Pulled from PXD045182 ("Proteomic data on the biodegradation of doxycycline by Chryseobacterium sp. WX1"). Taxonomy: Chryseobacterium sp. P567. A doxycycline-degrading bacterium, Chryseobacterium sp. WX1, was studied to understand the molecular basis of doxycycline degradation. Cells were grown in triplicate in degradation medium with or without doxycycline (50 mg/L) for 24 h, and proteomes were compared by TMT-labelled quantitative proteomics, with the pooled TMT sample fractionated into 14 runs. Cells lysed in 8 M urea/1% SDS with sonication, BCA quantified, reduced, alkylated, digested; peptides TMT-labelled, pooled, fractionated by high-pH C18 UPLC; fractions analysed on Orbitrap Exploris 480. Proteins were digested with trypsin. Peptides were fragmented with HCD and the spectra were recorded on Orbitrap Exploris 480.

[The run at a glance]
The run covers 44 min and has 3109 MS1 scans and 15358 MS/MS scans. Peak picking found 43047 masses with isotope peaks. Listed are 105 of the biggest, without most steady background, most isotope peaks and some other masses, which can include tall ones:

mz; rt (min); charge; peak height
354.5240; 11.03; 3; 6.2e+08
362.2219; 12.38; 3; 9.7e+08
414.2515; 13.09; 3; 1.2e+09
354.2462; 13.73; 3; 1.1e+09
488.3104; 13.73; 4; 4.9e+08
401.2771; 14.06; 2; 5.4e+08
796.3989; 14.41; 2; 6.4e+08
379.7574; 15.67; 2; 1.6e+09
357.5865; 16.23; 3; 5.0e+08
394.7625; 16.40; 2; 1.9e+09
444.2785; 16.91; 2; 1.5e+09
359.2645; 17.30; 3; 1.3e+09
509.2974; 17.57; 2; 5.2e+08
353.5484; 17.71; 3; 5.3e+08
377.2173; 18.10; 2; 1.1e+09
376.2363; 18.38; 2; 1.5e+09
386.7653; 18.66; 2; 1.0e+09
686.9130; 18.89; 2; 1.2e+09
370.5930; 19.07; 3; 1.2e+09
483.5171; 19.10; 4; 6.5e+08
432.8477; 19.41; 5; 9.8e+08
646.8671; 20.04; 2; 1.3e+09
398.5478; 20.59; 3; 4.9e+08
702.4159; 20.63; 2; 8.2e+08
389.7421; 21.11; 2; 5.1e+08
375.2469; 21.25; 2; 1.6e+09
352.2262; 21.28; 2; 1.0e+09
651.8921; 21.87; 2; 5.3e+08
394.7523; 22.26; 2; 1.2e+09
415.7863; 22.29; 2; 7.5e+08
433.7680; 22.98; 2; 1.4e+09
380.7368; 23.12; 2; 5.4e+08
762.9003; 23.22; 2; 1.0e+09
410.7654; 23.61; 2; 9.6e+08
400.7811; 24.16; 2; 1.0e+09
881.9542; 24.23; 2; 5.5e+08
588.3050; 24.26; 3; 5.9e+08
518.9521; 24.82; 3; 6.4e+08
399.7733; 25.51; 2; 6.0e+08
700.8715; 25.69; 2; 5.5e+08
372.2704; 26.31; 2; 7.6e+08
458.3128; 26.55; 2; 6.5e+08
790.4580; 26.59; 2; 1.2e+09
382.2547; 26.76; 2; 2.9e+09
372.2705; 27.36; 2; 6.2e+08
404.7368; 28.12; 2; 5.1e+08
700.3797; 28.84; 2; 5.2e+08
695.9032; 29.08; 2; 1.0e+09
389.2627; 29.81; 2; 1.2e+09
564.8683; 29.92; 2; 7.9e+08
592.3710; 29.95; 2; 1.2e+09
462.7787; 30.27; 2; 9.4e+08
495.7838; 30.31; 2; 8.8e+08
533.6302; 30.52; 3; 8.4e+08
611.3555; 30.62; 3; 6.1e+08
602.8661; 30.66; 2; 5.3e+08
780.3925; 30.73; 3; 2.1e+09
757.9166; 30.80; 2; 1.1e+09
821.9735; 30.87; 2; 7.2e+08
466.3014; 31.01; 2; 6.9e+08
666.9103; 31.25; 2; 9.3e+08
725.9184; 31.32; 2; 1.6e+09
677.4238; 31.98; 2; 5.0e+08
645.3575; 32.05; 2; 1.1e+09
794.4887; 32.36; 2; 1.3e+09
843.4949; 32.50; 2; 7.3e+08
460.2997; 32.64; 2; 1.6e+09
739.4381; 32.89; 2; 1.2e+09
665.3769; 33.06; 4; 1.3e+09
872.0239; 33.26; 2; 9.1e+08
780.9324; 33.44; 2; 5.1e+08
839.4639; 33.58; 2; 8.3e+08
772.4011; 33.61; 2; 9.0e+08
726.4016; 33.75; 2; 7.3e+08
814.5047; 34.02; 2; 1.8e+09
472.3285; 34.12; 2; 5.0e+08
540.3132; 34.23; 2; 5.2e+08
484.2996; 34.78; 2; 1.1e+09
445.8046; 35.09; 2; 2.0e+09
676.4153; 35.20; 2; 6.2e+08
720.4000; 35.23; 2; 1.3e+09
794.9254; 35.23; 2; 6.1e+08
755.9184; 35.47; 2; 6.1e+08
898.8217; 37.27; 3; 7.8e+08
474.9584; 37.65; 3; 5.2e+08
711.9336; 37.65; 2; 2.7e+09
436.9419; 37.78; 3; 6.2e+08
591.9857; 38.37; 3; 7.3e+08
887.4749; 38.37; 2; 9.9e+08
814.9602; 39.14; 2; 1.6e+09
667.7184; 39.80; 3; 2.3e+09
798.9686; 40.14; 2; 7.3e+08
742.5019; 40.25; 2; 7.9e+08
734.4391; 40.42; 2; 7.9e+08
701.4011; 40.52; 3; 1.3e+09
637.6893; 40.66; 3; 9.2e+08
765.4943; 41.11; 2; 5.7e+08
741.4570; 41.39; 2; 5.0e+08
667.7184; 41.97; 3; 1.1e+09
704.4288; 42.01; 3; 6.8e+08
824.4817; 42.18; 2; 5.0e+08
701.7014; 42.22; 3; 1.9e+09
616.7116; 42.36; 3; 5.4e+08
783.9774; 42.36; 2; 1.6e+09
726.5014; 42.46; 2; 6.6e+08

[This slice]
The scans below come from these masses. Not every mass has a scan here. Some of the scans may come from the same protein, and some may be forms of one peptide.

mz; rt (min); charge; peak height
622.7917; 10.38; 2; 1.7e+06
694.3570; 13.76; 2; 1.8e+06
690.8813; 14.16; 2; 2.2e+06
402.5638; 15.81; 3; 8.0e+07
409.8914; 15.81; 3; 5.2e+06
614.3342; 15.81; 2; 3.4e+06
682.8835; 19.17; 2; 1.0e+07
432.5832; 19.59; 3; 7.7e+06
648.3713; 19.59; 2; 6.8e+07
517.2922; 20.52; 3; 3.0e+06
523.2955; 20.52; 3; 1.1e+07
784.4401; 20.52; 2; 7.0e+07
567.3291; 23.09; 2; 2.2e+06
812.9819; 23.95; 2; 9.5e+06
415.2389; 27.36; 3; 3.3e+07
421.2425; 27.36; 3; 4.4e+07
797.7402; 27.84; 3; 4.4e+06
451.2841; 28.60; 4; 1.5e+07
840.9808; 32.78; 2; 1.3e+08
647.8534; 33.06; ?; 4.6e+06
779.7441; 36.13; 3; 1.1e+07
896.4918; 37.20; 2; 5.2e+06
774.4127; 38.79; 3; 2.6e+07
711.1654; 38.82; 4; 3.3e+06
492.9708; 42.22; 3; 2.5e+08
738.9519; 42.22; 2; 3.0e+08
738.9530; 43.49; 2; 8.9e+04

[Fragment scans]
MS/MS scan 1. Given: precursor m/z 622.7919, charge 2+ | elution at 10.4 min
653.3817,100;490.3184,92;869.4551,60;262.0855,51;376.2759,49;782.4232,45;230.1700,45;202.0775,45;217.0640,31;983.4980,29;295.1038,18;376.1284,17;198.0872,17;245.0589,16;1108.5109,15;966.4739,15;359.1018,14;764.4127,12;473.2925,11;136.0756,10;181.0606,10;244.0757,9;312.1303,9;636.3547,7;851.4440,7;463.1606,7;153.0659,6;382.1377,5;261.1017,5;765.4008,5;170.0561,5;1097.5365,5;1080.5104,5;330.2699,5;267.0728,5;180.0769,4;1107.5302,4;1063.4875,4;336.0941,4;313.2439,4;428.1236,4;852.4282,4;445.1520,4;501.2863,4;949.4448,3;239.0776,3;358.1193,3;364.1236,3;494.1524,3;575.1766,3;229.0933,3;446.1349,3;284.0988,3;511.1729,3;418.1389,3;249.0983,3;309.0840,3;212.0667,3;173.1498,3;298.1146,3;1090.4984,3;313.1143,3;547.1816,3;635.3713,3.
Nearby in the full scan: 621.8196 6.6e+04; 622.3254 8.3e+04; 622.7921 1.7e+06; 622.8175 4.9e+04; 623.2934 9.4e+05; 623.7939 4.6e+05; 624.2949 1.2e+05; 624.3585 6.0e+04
Interpreted peaks: y3 = 653.3817, y2 = 490.3184, y5 = 869.4551, b2 = 262.0855, y1 = 376.2759, y4 = 782.4232, cleaved tag = 230.1700, y6 = 983.4980, b3 = 376.1284, b2-CH4SO = 198.0872, b2-NH3 = 245.0589, y6-NH3 = 966.4739, b3-NH3 = 359.1018, y4-H2O = 764.4127, y2-NH3 = 473.2925, Imm-Y = 136.0756, b2-H2O = 244.0757, b3-CH4SO = 312.1303, y3-NH3 = 636.3547, y5-H2O = 851.4440, b4 = 463.1606, y4-NH3 = 765.4008, y7 = 1097.5365, y7-NH3 = 1080.5104, y5-NH3 = 852.4282, b4-H2O = 445.1520, b3-H2O = 358.1193, b5-NH3 = 575.1766, NN internal = 229.0933, b4-NH3 = 446.1349, y3-H2O = 635.3713
Peptide matches:
1. M[+15.9949]NNSEYNK[+229.1629] (prob. 0.99)
From: YtxH domain-containing protein (EU348_21415, A0A411DTF5, Chryseobacterium indologenes)

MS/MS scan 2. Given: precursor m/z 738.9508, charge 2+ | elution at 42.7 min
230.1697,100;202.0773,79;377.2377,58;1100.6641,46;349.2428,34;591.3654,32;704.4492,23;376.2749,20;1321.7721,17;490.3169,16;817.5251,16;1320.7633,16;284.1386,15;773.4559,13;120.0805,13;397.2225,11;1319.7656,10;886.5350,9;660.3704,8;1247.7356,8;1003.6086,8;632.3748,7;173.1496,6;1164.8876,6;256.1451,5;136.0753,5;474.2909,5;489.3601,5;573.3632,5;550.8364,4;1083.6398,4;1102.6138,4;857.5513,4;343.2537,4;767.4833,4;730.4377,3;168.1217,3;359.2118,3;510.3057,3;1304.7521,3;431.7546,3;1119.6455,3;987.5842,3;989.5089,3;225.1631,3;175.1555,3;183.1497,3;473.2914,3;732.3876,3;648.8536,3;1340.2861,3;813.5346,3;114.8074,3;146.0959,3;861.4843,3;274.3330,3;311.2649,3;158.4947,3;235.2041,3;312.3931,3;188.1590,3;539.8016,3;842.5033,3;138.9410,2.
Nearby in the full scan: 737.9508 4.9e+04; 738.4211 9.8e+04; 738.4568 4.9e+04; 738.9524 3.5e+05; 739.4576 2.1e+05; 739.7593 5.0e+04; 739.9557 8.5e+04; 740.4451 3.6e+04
Interpreted peaks: cleaved tag = 230.1697, b1 = 377.2377, y7 = 1100.6641, a1 = 349.2428, y3 = 591.3654, y4 = 704.4492, y1 = 376.2749, y2 = 490.3169, y5 = 817.5251, PW internal = 284.1386, b4 = 773.4559, Imm-F = 120.0805, PWL internal = 397.2225, b5 = 886.5350, b3 = 660.3704, y6 = 1003.6086, a3 = 632.3748, PW-CO internal = 256.1451, b2 = 474.2909, y7^2 = 550.8364, p-NH3^2 = 730.4377, PWLI internal = 510.3057, b6 = 987.5842, y2-NH3 = 473.2914
Peptide matches:
1. [+229.1629]-FPWLITNK[+229.1629] (prob. 0.99)
From: cytochrome-c oxidase (ccoN, A0AAD0YWJ4, Chryseobacterium indologenes)

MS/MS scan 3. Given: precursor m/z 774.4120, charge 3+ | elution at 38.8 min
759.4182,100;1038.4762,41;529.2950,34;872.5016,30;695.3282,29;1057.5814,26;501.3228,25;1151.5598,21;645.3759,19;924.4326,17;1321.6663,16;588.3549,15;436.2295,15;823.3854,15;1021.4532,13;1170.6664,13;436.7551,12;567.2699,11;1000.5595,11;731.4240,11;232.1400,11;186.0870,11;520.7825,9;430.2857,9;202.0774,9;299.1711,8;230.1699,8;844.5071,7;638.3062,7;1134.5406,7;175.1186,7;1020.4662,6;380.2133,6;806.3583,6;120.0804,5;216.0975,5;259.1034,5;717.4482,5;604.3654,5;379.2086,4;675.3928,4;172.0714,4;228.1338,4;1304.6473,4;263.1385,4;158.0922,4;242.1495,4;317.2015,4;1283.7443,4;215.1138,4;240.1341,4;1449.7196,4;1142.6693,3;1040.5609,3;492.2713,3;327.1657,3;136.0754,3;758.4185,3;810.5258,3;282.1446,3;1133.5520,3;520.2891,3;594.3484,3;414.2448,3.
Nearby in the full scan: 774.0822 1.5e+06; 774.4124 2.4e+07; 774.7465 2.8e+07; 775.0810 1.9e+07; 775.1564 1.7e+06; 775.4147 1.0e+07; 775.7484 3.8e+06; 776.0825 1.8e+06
Interpreted peaks: b6 = 759.4182, y10 = 1038.4762, b7 = 872.5016, y7 = 695.3282, b9 = 1057.5814, b3 = 501.3228, y11 = 1151.5598, b5 = 645.3759, y9 = 924.4326, y13 = 1321.6663, b4 = 588.3549, y4 = 436.2295, y8 = 823.3854, y10-NH3 = 1021.4532, b10 = 1170.6664, y5 = 567.2699, b8 = 1000.5595, a6 = 731.4240, y2 = 232.1400, QG internal = 186.0870, b2 = 430.2857, IQG internal = 299.1711, cleaved tag = 230.1699, a7 = 844.5071, y6 = 638.3062, y11-NH3 = 1134.5406, y1 = 175.1186, y10-H2O = 1020.4662, y8-NH3 = 806.3583, Imm-F = 120.0804, NT internal = 216.0975, SGN internal = 259.1034, y3 = 379.2086, GN internal = 172.0714, NI internal = 228.1338, y13-NH3 = 1304.6473, y1-NH3 = 158.0922, IQ internal = 242.1495, b1 = 317.2015, b11 = 1283.7443, y2-NH3 = 215.1138, y14 = 1449.7196, a10 = 1142.6693, b9-NH3 = 1040.5609, y11-H2O = 1133.5520
Peptide matches:
1. [+229.1629]-SLASGNIQGLINTQGAMGFGR (prob. 0.99)
From: cytochrome-c oxidase (ccoN, A0AAD0YWJ4, Chryseobacterium indologenes)

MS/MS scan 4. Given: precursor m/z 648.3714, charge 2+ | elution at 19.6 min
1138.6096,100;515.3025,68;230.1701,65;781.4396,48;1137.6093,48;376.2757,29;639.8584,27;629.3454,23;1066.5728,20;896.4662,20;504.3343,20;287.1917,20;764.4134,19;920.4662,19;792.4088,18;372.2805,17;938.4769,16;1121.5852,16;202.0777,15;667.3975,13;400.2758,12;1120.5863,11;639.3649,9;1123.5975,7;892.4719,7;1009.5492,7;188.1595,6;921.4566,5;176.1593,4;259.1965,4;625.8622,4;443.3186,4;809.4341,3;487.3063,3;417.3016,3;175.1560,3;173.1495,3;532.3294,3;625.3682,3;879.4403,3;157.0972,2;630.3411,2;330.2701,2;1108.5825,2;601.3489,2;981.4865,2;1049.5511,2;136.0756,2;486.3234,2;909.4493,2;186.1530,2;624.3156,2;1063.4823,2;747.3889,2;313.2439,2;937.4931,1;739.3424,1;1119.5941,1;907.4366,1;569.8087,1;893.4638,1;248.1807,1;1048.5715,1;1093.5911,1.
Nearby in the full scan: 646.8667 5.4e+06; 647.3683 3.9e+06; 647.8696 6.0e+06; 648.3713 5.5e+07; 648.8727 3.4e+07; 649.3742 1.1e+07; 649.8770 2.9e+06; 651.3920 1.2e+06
Interpreted peaks: b3 = 515.3025, cleaved tag = 230.1701, y4 = 781.4396, y1 = 376.2757, p-NH3^2 = 639.8584, b4 = 629.3454, y5 = 896.4662, y2 = 504.3343, b1 = 287.1917, y4-NH3 = 764.4134, b6 = 920.4662, b5 = 792.4088, a2 = 372.2805, y3 = 667.3975, b2 = 400.2758, p-H2O^2 = 639.3649, a6 = 892.4719, y6 = 1009.5492, a1 = 259.1965, a3 = 487.3063, y5-NH3 = 879.4403, a4 = 601.3489, Imm-Y = 136.0756, y2-H2O = 486.3234
Peptide matches:
1. [+229.1629]-GIDNYQK[+229.1629] (prob. 0.99)
From: Single-stranded-DNA-specific exonuclease RecJ (recJ, A0A1Z3W7H8, Chryseobacterium indologenes)

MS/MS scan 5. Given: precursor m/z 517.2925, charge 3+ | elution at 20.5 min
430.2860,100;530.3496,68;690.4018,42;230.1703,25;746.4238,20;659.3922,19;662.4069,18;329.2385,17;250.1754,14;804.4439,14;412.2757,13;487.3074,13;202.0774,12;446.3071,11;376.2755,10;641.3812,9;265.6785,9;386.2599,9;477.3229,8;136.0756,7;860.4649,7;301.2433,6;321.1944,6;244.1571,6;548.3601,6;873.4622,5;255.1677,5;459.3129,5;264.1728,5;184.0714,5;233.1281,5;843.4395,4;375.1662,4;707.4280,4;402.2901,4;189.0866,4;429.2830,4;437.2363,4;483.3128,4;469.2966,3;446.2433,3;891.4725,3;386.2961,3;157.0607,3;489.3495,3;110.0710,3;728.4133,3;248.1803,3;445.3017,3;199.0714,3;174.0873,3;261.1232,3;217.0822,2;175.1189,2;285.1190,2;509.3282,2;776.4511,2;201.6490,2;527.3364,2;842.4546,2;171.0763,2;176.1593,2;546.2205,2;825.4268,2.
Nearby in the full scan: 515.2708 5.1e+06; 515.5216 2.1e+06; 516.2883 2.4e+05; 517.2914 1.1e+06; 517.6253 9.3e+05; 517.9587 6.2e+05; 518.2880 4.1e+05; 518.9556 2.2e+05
Interpreted peaks: no ion series assigned
Peptide matches: unassigned

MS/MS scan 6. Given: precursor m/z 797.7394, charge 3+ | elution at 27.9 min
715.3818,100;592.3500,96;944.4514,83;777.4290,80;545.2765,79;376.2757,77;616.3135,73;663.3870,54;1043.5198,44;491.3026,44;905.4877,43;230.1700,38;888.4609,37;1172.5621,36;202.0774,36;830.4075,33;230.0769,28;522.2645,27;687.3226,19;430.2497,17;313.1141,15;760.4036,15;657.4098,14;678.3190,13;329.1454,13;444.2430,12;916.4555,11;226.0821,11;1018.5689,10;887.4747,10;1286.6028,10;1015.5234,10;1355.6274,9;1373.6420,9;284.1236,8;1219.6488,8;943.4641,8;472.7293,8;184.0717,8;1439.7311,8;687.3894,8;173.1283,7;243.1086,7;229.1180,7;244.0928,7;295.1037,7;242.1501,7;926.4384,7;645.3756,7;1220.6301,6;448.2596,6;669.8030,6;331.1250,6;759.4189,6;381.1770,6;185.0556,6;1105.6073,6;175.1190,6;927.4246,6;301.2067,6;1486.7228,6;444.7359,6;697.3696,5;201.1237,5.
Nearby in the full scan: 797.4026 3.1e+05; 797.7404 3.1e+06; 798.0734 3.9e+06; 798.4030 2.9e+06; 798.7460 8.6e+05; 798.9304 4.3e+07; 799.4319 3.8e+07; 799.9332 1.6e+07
Interpreted peaks: b5 = 715.3818, y3 = 592.3500, b7 = 944.4514, y5 = 777.4290, b3 = 545.2765, y1 = 376.2757, b4 = 616.3135, y4 = 663.3870, b8 = 1043.5198, y2 = 491.3026, y6 = 905.4877, cleaved tag = 230.1700, b9 = 1172.5621, b6 = 830.4075, N[+0.9840]N internal = 230.0769, b2 = 430.2497, ENS-H2O internal = 313.1141, y5-NH3 = 760.4036, VN[+0.9840]N internal = 329.1454, y6-H2O^2 = 444.2430, a7 = 916.4555, EN-H2O internal = 226.0821, y7 = 1018.5689, y6-H2O = 887.4747, b10 = 1286.6028, a8 = 1015.5234, b11-H2O = 1355.6274, b11 = 1373.6420, y9 = 1219.6488, a5 = 687.3894, SL-CO internal = 173.1283, QN internal = 243.1086, VE internal = 229.1180, EN internal = 244.0928, LQ internal = 242.1501, b7-H2O = 926.4384, y4-H2O = 645.3756, ENS internal = 331.1250, y5-H2O = 759.4189, y8 = 1105.6073, b7-NH3 = 927.4246, b1 = 301.2067, b12 = 1486.7228, y6-NH3^2 = 444.7359, b5-H2O = 697.3696, SL internal = 201.1237
Peptide matches:
1. [+229.1629]-AEN[+0.9840]AVN[+0.9840]NVENSLQNATDK[+229.1629] (prob. 0.98)
From: YtxH domain-containing protein (EU348_21415, A0A411DTF5, Chryseobacterium indologenes)

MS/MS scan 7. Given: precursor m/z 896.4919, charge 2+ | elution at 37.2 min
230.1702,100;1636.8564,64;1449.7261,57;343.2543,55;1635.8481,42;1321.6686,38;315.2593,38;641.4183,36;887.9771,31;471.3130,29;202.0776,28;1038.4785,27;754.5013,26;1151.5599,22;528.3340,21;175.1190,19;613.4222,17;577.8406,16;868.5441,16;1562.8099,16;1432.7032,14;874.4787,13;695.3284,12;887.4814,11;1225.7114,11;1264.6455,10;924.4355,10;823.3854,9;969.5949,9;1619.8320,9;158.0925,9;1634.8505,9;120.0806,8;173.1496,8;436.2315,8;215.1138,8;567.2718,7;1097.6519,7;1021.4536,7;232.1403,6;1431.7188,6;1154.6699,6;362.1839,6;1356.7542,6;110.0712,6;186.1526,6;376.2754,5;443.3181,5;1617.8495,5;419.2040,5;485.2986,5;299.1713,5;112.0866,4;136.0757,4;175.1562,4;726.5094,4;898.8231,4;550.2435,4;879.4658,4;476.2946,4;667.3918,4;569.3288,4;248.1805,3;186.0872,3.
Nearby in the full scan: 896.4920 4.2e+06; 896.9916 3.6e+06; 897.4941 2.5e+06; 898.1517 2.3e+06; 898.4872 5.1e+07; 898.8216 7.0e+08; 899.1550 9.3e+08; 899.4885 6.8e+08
Against scan 3, the neutral mass is about 529.24 Da lighter. Shared peaks include scan 3's y5, y7, y8, y9, y10, y11, y13 and y14. Shifted by that mass: scan 3's b7 to 343.2543 (b1 here), b8 to 471.3130 (b2 here), b9 to 528.3340 (b3 here), b10 to 641.4183 (b4 here), b11 to 754.5013 (b5 here).
Interpreted peaks: cleaved tag = 230.1702, y14 = 1449.7261, b1 = 343.2543, y13 = 1321.6686, a1 = 315.2593, b4 = 641.4183, p-NH3^2 = 887.9771, b2 = 471.3130, y10 = 1038.4785, b5 = 754.5013, y11 = 1151.5599, b3 = 528.3340, y1 = 175.1190, a4 = 613.4222, b6 = 868.5441, y14-NH3 = 1432.7032, y7 = 695.3284, p-H2O^2 = 887.4814, b10 = 1225.7114, y12 = 1264.6455, y9 = 924.4355, y8 = 823.3854, b7 = 969.5949, y1-NH3 = 158.0925, Imm-F = 120.0806, y4 = 436.2315, y2-NH3 = 215.1138, y5 = 567.2718, b8 = 1097.6519, y10-NH3 = 1021.4536, y2 = 232.1403, y14-H2O = 1431.7188, b9 = 1154.6699, y3-NH3 = 362.1839, b11 = 1356.7542, a2 = 443.3181, b14 = 1617.8495, y4-NH3 = 419.2040, QGL internal = 299.1713, Imm-R-NH3 = 112.0866, a5 = 726.5094, y5-NH3 = 550.2435, QG internal = 186.0872
Peptide matches:
1. [+229.1629]-IQGLINTQGAMGFGR (prob. 0.99)
From: cytochrome-c oxidase (ccoN, A0AAD0YWJ4, Chryseobacterium indologenes)

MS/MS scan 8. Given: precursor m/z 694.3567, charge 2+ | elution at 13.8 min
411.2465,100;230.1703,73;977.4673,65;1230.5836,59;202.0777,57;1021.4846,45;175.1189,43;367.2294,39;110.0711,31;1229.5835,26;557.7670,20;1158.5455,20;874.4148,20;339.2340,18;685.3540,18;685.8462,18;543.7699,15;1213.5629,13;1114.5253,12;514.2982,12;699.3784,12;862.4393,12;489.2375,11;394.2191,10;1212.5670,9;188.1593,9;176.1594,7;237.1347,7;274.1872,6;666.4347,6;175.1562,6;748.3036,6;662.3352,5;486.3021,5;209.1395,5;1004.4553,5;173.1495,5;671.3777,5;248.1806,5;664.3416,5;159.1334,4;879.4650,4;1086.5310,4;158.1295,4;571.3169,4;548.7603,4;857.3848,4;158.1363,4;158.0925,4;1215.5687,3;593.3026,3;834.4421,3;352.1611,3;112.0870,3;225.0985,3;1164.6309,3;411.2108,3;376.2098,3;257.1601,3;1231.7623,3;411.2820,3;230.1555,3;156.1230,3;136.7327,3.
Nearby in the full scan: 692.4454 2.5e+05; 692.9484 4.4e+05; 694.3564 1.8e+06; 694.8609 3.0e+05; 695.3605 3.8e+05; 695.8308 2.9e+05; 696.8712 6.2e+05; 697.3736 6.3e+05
Interpreted peaks: y3 = 411.2465, cleaved tag = 230.1703, b6 = 977.4673, y8 = 1021.4846, y1 = 175.1189, b1 = 367.2294, Imm-H = 110.0711, b7^2 = 557.7670, y7 = 874.4148, a1 = 339.2340, p-H2O^2 = 685.3540, p-NH3^2 = 685.8462, b7 = 1114.5253, b2 = 514.2982, b4 = 699.3784, b5 = 862.4393, b6^2 = 489.2375, y3-NH3 = 394.2191, HV internal = 237.1347, y2 = 274.1872, a2 = 486.3021, HV-CO internal = 209.1395, y8-NH3 = 1004.4553, a4 = 671.3777, a7 = 1086.5310, b3 = 571.3169, b7-H2O^2 = 548.7603, y7-NH3 = 857.3848, y1-NH3 = 158.0925, a5 = 834.4421, DHV internal = 352.1611, Imm-R-NH3 = 112.0870, y2-NH3 = 257.1601
Peptide matches:
1. [+229.1629]-HFGQYDHVR (prob. 0.99)
From: SAM-dependent methyltransferase (EG352_01835, A0A4U8VSC6, Chryseobacterium indologenes)

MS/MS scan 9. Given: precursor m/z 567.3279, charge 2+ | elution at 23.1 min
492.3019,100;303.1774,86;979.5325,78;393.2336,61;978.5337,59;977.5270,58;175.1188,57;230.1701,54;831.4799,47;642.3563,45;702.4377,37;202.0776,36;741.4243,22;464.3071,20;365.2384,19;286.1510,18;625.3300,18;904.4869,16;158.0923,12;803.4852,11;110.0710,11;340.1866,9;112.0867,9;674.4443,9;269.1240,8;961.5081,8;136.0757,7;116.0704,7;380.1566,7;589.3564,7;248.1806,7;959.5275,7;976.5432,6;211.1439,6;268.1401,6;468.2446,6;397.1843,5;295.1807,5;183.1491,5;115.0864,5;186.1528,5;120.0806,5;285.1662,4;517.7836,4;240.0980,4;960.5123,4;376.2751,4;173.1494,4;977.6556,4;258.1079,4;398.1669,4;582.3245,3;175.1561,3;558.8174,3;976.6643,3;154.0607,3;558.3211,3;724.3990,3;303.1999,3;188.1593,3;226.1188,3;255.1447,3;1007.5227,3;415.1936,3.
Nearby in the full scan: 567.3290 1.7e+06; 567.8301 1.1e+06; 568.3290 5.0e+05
Interpreted peaks: b2 = 492.3019, y2 = 303.1774, b1 = 393.2336, y1 = 175.1188, cleaved tag = 230.1701, b5 = 831.4799, y5 = 642.3563, b4 = 702.4377, y6 = 741.4243, a2 = 464.3071, a1 = 365.2384, y2-NH3 = 286.1510, y5-NH3 = 625.3300, y1-NH3 = 158.0923, a5 = 803.4852, PLE internal = 340.1866, Imm-R-NH3 = 112.0867, a4 = 674.4443, Imm-Y = 136.0757, b3 = 589.3564, PL internal = 211.1439, PLEQ internal = 468.2446, PL-CO internal = 183.1491, y2-H2O = 285.1662, EQ-H2O internal = 240.0980, EQ internal = 258.1079, p-NH3^2 = 558.8174, p-H2O^2 = 558.3211, y6-NH3 = 724.3990, y3-NH3 = 415.1936
Peptide matches:
1. [+229.1629]-YVPLEQR (prob. 0.99)
From: cytochrome-c oxidase (ccoN, A0AAD0YWJ4, Chryseobacterium indologenes)

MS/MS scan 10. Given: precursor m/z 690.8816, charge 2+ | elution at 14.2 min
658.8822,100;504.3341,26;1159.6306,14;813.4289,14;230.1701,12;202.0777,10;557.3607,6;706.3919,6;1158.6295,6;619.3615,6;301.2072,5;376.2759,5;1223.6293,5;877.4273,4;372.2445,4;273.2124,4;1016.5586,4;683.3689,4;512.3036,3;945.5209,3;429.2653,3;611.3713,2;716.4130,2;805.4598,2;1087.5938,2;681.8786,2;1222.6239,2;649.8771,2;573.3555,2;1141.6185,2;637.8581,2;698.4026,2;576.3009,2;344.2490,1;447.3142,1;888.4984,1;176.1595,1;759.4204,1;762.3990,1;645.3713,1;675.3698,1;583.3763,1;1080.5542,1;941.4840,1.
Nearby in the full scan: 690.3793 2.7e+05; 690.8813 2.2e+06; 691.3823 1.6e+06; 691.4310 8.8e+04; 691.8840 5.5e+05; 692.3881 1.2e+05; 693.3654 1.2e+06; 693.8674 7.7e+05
Interpreted peaks: p-CH4SO^2 = 658.8822, y3 = 504.3341, b7-CH4SO = 813.4289, cleaved tag = 230.1701, y5 = 706.3919, y4 = 619.3615, b1 = 301.2072, y1 = 376.2759, b7 = 877.4273, b2 = 372.2445, a1 = 273.2124, y9-CH4SO = 1016.5586, b4-CH4SO = 512.3036, y8-CH4SO = 945.5209, b3 = 429.2653, b5-CH4SO = 611.3713, y6 = 805.4598, p-H2O^2 = 681.8786, b6-CH4SO = 698.4026, b4 = 576.3009, a2 = 344.2490, y2 = 447.3142, y7-CH4SO = 888.4984, b6 = 762.3990, b5 = 675.3698, y9 = 1080.5542, b9-CH4SO = 941.4840
Peptide matches:
1. [+229.1629]-AAGM[+15.9949]VSN[+0.9840]GAK[+229.1629] (prob. 0.99)
From: Peptidase (EU348_12010, A0A411DNG6, Chryseobacterium indologenes)

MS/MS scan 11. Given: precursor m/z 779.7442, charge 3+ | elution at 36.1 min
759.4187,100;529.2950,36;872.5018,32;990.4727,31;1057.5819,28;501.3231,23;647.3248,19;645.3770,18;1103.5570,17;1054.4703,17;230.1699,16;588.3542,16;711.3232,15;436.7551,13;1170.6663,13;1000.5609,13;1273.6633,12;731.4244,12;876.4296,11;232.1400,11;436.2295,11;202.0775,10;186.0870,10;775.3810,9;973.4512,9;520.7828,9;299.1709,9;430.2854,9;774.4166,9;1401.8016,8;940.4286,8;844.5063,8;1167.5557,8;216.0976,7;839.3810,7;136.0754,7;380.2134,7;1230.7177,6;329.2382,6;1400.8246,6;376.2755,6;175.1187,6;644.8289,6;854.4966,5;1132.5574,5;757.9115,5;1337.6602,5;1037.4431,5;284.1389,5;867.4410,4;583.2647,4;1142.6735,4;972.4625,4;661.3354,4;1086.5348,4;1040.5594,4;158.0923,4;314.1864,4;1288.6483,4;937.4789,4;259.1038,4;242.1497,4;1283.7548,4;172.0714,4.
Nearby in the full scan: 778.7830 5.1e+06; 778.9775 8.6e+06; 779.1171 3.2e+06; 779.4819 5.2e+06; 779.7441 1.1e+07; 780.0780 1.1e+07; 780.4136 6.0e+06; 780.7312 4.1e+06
Relative to scan 3, the neutral mass is about 16.00 Da heavier. The peaks in common include scan 3's b7, b8, b9, b10, b11, y1, y2 and y4. Shifted by that mass: scan 3's y5 to 583.2647, y7 to 711.3232, y8 to 839.3810, y9 to 940.4286, y10 to 1054.4703.
Interpreted peaks: b6 = 759.4187, b7 = 872.5018, y10-CH4SO = 990.4727, b9 = 1057.5819, b3 = 501.3231, y7-CH4SO = 647.3248, b5 = 645.3770, y11-CH4SO = 1103.5570, y10 = 1054.4703, cleaved tag = 230.1699, b4 = 588.3542, y7 = 711.3232, b10 = 1170.6663, b8 = 1000.5609, y13-CH4SO = 1273.6633, a6 = 731.4244, y9-CH4SO = 876.4296, y2 = 232.1400, y4 = 436.2295, QG internal = 186.0870, y8-CH4SO = 775.3810, IQG internal = 299.1709, b2 = 430.2854, y9 = 940.4286, a7 = 844.5063, y11 = 1167.5557, NT internal = 216.0976, y8 = 839.3810, y1 = 175.1187, b7-H2O = 854.4966, y13 = 1337.6602, y10-NH3 = 1037.4431, y5 = 583.2647, a10 = 1142.6735, b9-NH3 = 1040.5594, y1-NH3 = 158.0923, SGN internal = 259.1038, IQ internal = 242.1497, b11 = 1283.7548, GN internal = 172.0714
Peptide matches:
1. [+229.1629]-SLASGNIQGLINTQGAM[+15.9949]GFGR (prob. 0.99)
From: cytochrome-c oxidase (ccoN, A0AAD0YWJ4, Chryseobacterium indologenes)

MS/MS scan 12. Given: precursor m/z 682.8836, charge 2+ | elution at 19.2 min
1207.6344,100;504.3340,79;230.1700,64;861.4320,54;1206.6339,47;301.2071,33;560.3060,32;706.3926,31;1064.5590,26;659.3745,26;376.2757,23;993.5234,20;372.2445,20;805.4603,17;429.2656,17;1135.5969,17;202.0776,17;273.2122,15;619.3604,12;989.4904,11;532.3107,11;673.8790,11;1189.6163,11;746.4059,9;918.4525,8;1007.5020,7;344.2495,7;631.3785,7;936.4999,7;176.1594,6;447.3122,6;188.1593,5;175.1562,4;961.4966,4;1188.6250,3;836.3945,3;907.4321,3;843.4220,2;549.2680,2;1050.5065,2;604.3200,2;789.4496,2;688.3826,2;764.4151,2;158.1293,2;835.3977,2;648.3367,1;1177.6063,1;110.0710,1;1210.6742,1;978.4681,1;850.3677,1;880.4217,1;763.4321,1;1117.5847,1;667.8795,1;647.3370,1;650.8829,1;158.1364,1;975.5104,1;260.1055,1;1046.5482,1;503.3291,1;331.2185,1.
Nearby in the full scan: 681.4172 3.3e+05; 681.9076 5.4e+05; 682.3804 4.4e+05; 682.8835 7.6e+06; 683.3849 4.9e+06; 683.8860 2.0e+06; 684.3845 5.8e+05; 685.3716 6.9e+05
Relative to scan 10, the neutral mass is about 16.00 Da lighter. Shared peaks include scan 10's b2, b3, y1, y2, y3, y4, y5 and y6. Shifted by that mass: scan 10's b4 to 560.3060, b5 to 659.3745, b6 to 746.4059, b7 to 861.4320, y9 to 1064.5590.
Interpreted peaks: y3 = 504.3340, cleaved tag = 230.1700, b7 = 861.4320, b1 = 301.2071, b4 = 560.3060, y5 = 706.3926, y9 = 1064.5590, b5 = 659.3745, y1 = 376.2757, y8 = 993.5234, b2 = 372.2445, y6 = 805.4603, b3 = 429.2656, a1 = 273.2122, y4 = 619.3604, b9 = 989.4904, a4 = 532.3107, p-H2O^2 = 673.8790, b6 = 746.4059, b8 = 918.4525, a2 = 344.2495, a5 = 631.3785, y7 = 936.4999, y2 = 447.3122, a9 = 961.4966, b7-H2O = 843.4220, y5-H2O = 688.3826, y8-H2O = 975.5104, AGM internal = 260.1055, y9-H2O = 1046.5482
Peptide matches:
1. [+229.1629]-AAGMVSN[+0.9840]GAK[+229.1629] (prob. 0.99)
From: Peptidase (EU348_12010, A0A411DNG6, Chryseobacterium indologenes)

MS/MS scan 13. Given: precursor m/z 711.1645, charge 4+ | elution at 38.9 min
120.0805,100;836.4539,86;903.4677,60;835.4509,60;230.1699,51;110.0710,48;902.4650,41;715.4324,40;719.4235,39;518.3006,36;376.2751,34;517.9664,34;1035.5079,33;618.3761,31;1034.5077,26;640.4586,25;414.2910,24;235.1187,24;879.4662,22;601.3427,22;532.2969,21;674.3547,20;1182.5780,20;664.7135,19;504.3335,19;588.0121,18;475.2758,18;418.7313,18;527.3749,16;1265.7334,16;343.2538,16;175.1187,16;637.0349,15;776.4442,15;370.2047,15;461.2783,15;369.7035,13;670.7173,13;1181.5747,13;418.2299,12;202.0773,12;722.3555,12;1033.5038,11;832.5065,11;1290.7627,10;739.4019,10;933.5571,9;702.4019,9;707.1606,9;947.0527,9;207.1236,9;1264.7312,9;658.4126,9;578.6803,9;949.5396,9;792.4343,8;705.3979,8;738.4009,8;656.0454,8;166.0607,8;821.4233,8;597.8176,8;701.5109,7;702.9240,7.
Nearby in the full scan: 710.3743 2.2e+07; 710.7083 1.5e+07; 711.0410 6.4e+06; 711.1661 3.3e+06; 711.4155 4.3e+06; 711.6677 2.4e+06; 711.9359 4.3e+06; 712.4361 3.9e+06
Interpreted peaks: Imm-F = 120.0805, cleaved tag = 230.1699, Imm-H = 110.0710, b5 = 715.4324, y4 = 719.4235, b10^3+i = 518.3006, y1 = 376.2751, b10^3 = 517.9664, y3 = 618.3761, b2 = 414.2910, PH internal = 235.1187, b8^2 = 532.2969, y2 = 504.3335, b12^3 = 588.0121, b7^2 = 475.2758, b1 = 343.2538, b13^3 = 637.0349, b10^2 = 776.4442, b14^3 = 670.7173, y5 = 832.5065, y9 = 1290.7627, y6 = 933.5571, y4-NH3 = 702.4019, y12^2 = 947.0527, PH-CO internal = 207.1236, b4 = 658.4126, b7 = 949.5396, b9^2 = 597.8176
Peptide matches:
1. [+229.1629]-LAPFGPHNMK[+229.1629]PIFTLTNQK[+229.1629] (prob. 0.99)
From: Single-stranded-DNA-specific exonuclease RecJ (recJ, A0A1Z3W7H8, Chryseobacterium indologenes)

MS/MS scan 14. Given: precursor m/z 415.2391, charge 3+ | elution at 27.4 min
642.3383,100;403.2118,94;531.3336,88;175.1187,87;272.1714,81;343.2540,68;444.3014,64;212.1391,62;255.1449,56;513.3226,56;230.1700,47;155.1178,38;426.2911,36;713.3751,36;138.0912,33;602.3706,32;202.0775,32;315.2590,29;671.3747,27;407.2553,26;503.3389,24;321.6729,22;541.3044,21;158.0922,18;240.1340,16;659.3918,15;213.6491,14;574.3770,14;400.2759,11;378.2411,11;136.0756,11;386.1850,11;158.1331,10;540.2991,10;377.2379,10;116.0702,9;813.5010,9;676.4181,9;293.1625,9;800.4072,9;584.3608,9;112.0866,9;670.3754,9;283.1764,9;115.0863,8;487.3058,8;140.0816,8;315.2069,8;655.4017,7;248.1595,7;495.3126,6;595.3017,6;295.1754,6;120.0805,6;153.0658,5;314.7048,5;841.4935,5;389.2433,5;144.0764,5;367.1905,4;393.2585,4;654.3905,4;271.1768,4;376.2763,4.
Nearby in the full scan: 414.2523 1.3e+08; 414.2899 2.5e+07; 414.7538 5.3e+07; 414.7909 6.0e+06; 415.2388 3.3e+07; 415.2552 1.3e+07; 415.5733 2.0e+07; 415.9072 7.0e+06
Interpreted peaks: y6 = 642.3383, y3 = 403.2118, b3 = 531.3336, y1 = 175.1187, y2 = 272.1714, b1 = 343.2540, b2 = 444.3014, y2-NH3 = 255.1449, b3-H2O = 513.3226, cleaved tag = 230.1700, b2-H2O = 426.2911, y7 = 713.3751, b4 = 602.3706, a1 = 315.2590, a3 = 503.3389, y6^2 = 321.6729, y1-NH3 = 158.0922, GS[-18.0106]I internal = 240.1340, b5 = 659.3918, a4 = 574.3770, y3-NH3 = 386.1850, a7 = 813.5010, y5^2 = 293.1625, y8 = 800.4072, b4-H2O = 584.3608, Imm-R-NH3 = 112.0866, b7 = 841.4935
Peptide matches:
1. [+229.1629]-ITSAGS[-18.0106]IMPR (prob. 0.90)
From: cytochrome-c oxidase (ccoN, A0AAD0YWJ4, Chryseobacterium indologenes)

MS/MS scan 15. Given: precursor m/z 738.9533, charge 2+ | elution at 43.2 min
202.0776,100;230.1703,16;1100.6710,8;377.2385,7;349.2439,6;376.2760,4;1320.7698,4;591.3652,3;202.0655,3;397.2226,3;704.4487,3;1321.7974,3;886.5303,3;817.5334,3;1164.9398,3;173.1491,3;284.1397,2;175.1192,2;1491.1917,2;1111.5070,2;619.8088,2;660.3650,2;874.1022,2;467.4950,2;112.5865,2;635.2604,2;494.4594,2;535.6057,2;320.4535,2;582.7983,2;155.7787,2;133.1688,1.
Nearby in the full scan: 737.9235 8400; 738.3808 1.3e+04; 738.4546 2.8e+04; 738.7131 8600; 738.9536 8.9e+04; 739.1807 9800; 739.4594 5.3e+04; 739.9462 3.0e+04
Same precursor as scan 2. The peaks in common include that scan's b1, b3, b5, y1, y3, y4, y5 and y7.
Interpreted peaks: cleaved tag = 230.1703, y7 = 1100.6710, b1 = 377.2385, a1 = 349.2439, y1 = 376.2760, y3 = 591.3652, y4 = 704.4487, b5 = 886.5303, y5 = 817.5334, b3 = 660.3650
Peptide matches:
1. [+229.1629]-FPWLITNK[+229.1629] (prob. 0.98)
From: cytochrome-c oxidase (ccoN, A0AAD0YWJ4, Chryseobacterium indologenes)

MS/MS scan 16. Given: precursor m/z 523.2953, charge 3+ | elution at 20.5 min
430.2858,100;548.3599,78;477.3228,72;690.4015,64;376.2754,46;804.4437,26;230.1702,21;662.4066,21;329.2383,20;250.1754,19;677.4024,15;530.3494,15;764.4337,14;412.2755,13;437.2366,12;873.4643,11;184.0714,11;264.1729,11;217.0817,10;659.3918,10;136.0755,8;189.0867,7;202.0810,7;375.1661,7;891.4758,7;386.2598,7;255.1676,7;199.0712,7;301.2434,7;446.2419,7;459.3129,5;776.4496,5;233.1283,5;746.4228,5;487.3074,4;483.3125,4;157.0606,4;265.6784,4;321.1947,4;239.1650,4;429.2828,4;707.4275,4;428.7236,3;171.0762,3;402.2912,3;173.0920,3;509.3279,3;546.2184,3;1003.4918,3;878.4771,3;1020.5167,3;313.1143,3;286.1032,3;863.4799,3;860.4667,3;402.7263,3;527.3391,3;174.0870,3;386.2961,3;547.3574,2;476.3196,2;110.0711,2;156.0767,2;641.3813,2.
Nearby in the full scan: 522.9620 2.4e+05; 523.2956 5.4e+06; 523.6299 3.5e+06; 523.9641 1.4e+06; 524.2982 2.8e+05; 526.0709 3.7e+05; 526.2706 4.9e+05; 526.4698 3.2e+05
Interpreted peaks: b2 = 430.2858, y3 = 548.3599, y2 = 477.3228, b4 = 690.4015, y1 = 376.2754, b5 = 804.4437, cleaved tag = 230.1702, a4 = 662.4066, b1 = 329.2383, y4 = 677.4024, y3-H2O = 530.3494, y5 = 764.4337, b2-H2O = 412.2755, b6-H2O = 873.4643, NS-H2O internal = 184.0714, SE internal = 217.0817, y4-H2O = 659.3918, Imm-Y = 136.0755, SE-CO internal = 189.0867, NS internal = 202.0810, PYN internal = 375.1661, b6 = 891.4758, SE-H2O internal = 199.0712, a1 = 301.2434, y2-H2O = 459.3129, a5 = 776.4496, y5-H2O = 746.4228, y3-H2O^2 = 265.6784, y2^2 = 239.1650, a2 = 402.2912, AT internal = 173.0920, b3-H2O = 509.3279, b7-NH3 = 1003.4918, y6 = 878.4771, b7 = 1020.5167, a6 = 863.4799, y6-H2O = 860.4667, b3 = 527.3391, NS-CO internal = 174.0870
Peptide matches:
1. [+229.1629]-VTPYNSEATK[+229.1629] (prob. 0.99)
From: Demethylmenaquinone methyltransferase (menG, A0A0N0IXK3, Chryseobacterium indologenes)

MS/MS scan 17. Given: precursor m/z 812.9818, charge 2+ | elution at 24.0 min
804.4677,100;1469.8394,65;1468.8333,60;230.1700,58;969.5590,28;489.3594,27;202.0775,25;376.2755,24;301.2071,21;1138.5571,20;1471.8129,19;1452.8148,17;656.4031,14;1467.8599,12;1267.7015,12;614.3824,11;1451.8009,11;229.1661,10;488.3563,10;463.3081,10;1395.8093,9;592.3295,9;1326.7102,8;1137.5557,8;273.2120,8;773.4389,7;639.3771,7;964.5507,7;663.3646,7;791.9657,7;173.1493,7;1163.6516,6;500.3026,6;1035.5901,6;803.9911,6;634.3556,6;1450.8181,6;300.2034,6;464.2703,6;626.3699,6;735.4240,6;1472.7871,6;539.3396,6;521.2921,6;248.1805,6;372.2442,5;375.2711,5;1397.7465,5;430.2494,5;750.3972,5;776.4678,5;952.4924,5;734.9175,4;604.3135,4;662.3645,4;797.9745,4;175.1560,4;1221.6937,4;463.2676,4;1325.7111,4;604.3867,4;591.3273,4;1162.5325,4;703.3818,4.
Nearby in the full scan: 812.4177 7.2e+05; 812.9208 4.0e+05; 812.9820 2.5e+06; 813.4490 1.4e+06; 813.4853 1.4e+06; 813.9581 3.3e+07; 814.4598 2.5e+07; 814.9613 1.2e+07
Interpreted peaks: p-NH3^2 = 804.4677, cleaved tag = 230.1700, y6 = 969.5590, y1 = 376.2755, b1 = 301.2071, b4 = 656.4031, a1 = 273.2120, y4 = 773.4389, b4-NH3 = 639.3771, b3 = 500.3026, y3 = 626.3699, y2 = 539.3396, b2 = 372.2442
Peptide matches:
1. [+229.1629]-AAQRPVFSYK[+229.1629] (prob. 0.98)
From: cytochrome-c oxidase (ccoN, A0AAD0YWJ4, Chryseobacterium indologenes)

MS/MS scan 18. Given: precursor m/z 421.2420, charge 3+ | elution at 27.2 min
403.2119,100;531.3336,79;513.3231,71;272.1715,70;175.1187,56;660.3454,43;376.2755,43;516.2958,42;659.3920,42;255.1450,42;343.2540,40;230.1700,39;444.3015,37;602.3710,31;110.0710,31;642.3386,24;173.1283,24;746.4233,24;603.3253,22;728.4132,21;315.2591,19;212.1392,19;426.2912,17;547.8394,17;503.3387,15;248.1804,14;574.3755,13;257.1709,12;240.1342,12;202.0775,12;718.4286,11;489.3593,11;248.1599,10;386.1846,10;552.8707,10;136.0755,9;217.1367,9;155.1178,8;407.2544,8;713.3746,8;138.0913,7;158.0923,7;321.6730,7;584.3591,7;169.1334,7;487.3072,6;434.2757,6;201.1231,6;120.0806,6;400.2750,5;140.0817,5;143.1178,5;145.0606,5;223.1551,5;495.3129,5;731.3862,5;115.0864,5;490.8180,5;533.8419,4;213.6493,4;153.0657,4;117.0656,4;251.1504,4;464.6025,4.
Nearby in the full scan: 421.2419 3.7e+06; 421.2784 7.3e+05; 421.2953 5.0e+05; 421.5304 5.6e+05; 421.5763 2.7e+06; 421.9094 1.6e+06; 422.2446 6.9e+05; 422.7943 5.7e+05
Compared with scan 14, the neutral mass is about 18.01 Da heavier. Shared peaks include that scan's b1, b2, b3, b4, b5, y1, y2 and y3. Shifted by that mass: scan 14's y6 to 660.3454, y7 to 731.3862.
Interpreted peaks: y3 = 403.2119, b3 = 531.3336, b3-H2O = 513.3231, y2 = 272.1715, y1 = 175.1187, y6 = 660.3454, y4 = 516.2958, b5 = 659.3920, y2-NH3 = 255.1450, b1 = 343.2540, cleaved tag = 230.1700, b2 = 444.3015, b4 = 602.3710, y6-H2O = 642.3386, SI-CO internal = 173.1283, b6 = 746.4233, y5 = 603.3253, b6-H2O = 728.4132, a1 = 315.2591, b2-H2O = 426.2912, a3 = 503.3387, a4 = 574.3755, a6 = 718.4286, y3-NH3 = 386.1846, y7-H2O = 713.3746, y1-NH3 = 158.0923, y6-H2O^2 = 321.6730, b4-H2O = 584.3591, SI internal = 201.1231, GS internal = 145.0606, y7 = 731.3862, GS-CO internal = 117.0656
Peptide matches:
1. [+229.1629]-ITSAGSIMPR (prob. 0.99)
From: cytochrome-c oxidase (ccoN, A0AAD0YWJ4, Chryseobacterium indologenes)

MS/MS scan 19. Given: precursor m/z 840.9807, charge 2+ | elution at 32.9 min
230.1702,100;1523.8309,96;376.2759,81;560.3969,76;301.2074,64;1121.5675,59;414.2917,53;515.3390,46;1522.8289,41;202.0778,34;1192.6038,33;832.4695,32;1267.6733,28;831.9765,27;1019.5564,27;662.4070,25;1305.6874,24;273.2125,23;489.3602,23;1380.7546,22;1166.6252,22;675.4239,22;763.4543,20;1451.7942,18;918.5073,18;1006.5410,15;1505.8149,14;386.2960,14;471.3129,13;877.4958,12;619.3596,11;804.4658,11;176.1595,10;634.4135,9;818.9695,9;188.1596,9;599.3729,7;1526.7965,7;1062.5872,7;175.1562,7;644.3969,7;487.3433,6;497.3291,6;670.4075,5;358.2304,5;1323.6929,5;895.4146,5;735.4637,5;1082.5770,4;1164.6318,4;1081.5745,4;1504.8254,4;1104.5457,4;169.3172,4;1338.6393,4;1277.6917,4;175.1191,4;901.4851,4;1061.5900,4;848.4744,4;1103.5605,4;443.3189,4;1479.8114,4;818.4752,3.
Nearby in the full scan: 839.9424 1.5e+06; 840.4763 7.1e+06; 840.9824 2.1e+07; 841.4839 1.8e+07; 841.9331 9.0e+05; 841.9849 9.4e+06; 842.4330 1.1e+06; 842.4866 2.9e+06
Interpreted peaks: cleaved tag = 230.1702, y1 = 376.2759, y3 = 560.3969, b1 = 301.2074, b8 = 1121.5675, b2 = 414.2917, b3 = 515.3390, b9 = 1192.6038, p-NH3^2 = 832.4695, y9 = 1267.6733, p-H2O^2 = 831.9765, y7 = 1019.5564, b4 = 662.4070, b10 = 1305.6874, a1 = 273.2125, y2 = 489.3602, y10 = 1380.7546, y8 = 1166.6252, y4 = 675.4239, b5 = 763.4543, y6 = 918.5073, b7 = 1006.5410, a2 = 386.2960, b6 = 877.4958, y5 = 804.4658, a4 = 634.4135, b4-H2O = 644.3969, a3 = 487.3433, b3-H2O = 497.3291, a5 = 735.4637, b8-NH3 = 1104.5457, a10 = 1277.6917, y6-NH3 = 901.4851, b8-H2O = 1103.5605
Peptide matches:
1. [+229.1629]-ALTFTNEDAIK[+229.1629] (prob. 0.99)
From: Peptidase (EU348_12010, A0A411DNG6, Chryseobacterium indologenes)

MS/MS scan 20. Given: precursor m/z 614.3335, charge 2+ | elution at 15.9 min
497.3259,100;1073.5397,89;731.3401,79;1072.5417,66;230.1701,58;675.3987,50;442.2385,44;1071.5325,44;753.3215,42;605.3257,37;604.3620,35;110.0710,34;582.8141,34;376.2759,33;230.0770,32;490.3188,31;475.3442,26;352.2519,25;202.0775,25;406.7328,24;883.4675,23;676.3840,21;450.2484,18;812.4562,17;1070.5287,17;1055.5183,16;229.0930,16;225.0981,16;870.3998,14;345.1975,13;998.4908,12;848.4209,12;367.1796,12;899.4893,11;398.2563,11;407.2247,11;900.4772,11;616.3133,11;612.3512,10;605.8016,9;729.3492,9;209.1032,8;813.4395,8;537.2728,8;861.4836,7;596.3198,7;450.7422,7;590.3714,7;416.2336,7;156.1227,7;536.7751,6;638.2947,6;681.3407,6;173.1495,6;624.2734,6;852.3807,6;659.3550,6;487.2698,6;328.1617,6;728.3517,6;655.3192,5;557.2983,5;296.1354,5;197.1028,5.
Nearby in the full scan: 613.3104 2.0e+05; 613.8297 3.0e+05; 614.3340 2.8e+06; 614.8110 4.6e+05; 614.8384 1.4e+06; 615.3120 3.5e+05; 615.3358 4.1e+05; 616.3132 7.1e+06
Interpreted peaks: cleaved tag = 230.1701, y6^2 = 442.2385, b5 = 753.3215, p-H2O^2 = 605.3257, y1 = 376.2759, y2 = 475.3442, y6 = 883.4675, b1 = 345.1975, b4 = 616.3133, y3 = 612.3512, b2 = 416.2336, b3 = 487.2698
Peptide matches:
1. [+229.1629]-DAAEDVK[+229.1629], carrying a sodium ion in place of a proton (+21.982 Da) at an undetermined site (prob. 0.90)
From: YtxH domain-containing protein (EU348_21415, A0A411DTF5, Chryseobacterium indologenes)

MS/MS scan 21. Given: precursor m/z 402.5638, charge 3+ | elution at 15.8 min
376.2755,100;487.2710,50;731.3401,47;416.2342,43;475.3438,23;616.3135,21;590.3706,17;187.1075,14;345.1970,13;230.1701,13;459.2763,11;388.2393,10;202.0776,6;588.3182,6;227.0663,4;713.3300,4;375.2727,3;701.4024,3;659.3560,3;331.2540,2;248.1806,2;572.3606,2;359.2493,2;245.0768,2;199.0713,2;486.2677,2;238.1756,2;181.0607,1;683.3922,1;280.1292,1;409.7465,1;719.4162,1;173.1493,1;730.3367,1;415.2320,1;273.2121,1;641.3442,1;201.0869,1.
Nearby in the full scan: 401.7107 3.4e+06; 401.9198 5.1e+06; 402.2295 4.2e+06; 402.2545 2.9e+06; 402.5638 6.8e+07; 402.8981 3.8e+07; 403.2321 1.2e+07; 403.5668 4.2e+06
Relative to scan 20, the neutral mass is about 21.98 Da lighter. Shared peaks include that scan's b1, b2, b3, b4, y1 and y2. Moved by the same mass: that scan's b5 to 731.3401, y3 to 590.3706.
Interpreted peaks: y1 = 376.2755, b3 = 487.2710, b5 = 731.3401, b2 = 416.2342, y2 = 475.3438, b4 = 616.3135, y3 = 590.3706, b1 = 345.1970, cleaved tag = 230.1701, a3 = 459.2763, a2 = 388.2393, a4 = 588.3182, ED-H2O internal = 227.0663, b5-H2O = 713.3300, y4-H2O = 701.4024, y3-H2O = 572.3606, y1-NH3 = 359.2493, ED internal = 245.0768, y2^2 = 238.1756, y4 = 719.4162, AE internal = 201.0869
Peptide matches:
1. [+229.1629]-DAAEDVK[+229.1629] (prob. 0.99)
From: YtxH domain-containing protein (EU348_21415, A0A411DTF5, Chryseobacterium indologenes)

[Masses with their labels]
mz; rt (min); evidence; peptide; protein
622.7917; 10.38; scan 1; M[+15.9949]NNSEYNK[+229.1629]; YtxH domain-containing protein (A0A411DTF5)
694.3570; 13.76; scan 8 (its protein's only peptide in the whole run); [+229.1629]-HFGQYDHVR; SAM-dependent methyltransferase (A0A4U8VSC6) (rests on one peptide)
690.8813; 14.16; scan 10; [+229.1629]-AAGM[+15.9949]VSN[+0.9840]GAK[+229.1629]; Peptidase (A0A411DNG6)
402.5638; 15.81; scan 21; [+229.1629]-DAAEDVK[+229.1629]; YtxH domain-containing protein (A0A411DTF5)
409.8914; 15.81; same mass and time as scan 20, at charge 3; [+229.1629]-DAAEDVK[+229.1629] with a sodium ion in place of a proton (+21.982 Da); the site is not settled; YtxH domain-containing protein (A0A411DTF5)
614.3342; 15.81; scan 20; [+229.1629]-DAAEDVK[+229.1629] with a sodium ion in place of a proton (+21.982 Da) (unlocalised); YtxH domain-containing protein (A0A411DTF5)
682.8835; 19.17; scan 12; [+229.1629]-AAGMVSN[+0.9840]GAK[+229.1629]; Peptidase (A0A411DNG6)
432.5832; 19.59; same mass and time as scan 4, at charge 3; [+229.1629]-GIDNYQK[+229.1629]; recJ
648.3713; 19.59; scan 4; [+229.1629]-GIDNYQK[+229.1629]; recJ
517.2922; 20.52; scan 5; unknown; -
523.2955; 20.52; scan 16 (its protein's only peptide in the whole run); [+229.1629]-VTPYNSEATK[+229.1629]; menG (rests on one peptide)
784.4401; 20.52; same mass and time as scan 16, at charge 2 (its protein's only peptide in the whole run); [+229.1629]-VTPYNSEATK[+229.1629]; menG (rests on one peptide)
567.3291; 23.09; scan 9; [+229.1629]-YVPLEQR; ccoN
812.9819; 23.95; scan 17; [+229.1629]-AAQRPVFSYK[+229.1629]; ccoN
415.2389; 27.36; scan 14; [+229.1629]-ITSAGS[-18.0106]IMPR; ccoN
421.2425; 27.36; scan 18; [+229.1629]-ITSAGSIMPR; ccoN
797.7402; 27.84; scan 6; [+229.1629]-AEN[+0.9840]AVN[+0.9840]NVENSLQNATDK[+229.1629]; YtxH domain-containing protein (A0A411DTF5)
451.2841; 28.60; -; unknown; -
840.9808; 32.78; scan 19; [+229.1629]-ALTFTNEDAIK[+229.1629]; Peptidase (A0A411DNG6)
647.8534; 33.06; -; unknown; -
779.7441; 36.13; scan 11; [+229.1629]-SLASGNIQGLINTQGAM[+15.9949]GFGR; ccoN
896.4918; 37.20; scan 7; [+229.1629]-IQGLINTQGAMGFGR; ccoN
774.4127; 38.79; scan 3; [+229.1629]-SLASGNIQGLINTQGAMGFGR; ccoN
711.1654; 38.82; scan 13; [+229.1629]-LAPFGPHNMK[+229.1629]PIFTLTNQK[+229.1629]; recJ
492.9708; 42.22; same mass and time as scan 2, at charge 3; [+229.1629]-FPWLITNK[+229.1629]; ccoN
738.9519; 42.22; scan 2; [+229.1629]-FPWLITNK[+229.1629]; ccoN
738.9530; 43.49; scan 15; [+229.1629]-FPWLITNK[+229.1629]; ccoN

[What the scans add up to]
- Scans 1, 6, 20 and 21: 3 peptides of YtxH domain-containing protein (EU348_21415, A0A411DTF5, Chryseobacterium indologenes). These scans cover residues 1-26 and 85-91 of its 99 residues.
- Scans 2, 3, 7, 9, 11, 14, 15, 17 and 18: 6 peptides of cytochrome-c oxidase (ccoN, A0AAD0YWJ4, Chryseobacterium indologenes). These scans cover residues 57-77, 253-262, 643-660 and 726-732 of its 759 residues.
- Scans 4 and 13: 2 peptides of Single-stranded-DNA-specific exonuclease RecJ (recJ, A0A1Z3W7H8, Chryseobacterium indologenes). These scans cover residues 37-43 and 477-495 of its 570 residues.
- Scans 10, 12 and 19: 2 peptides of Peptidase (EU348_12010, A0A411DNG6, Chryseobacterium indologenes). These scans cover residues 27-47 of its 270 residues.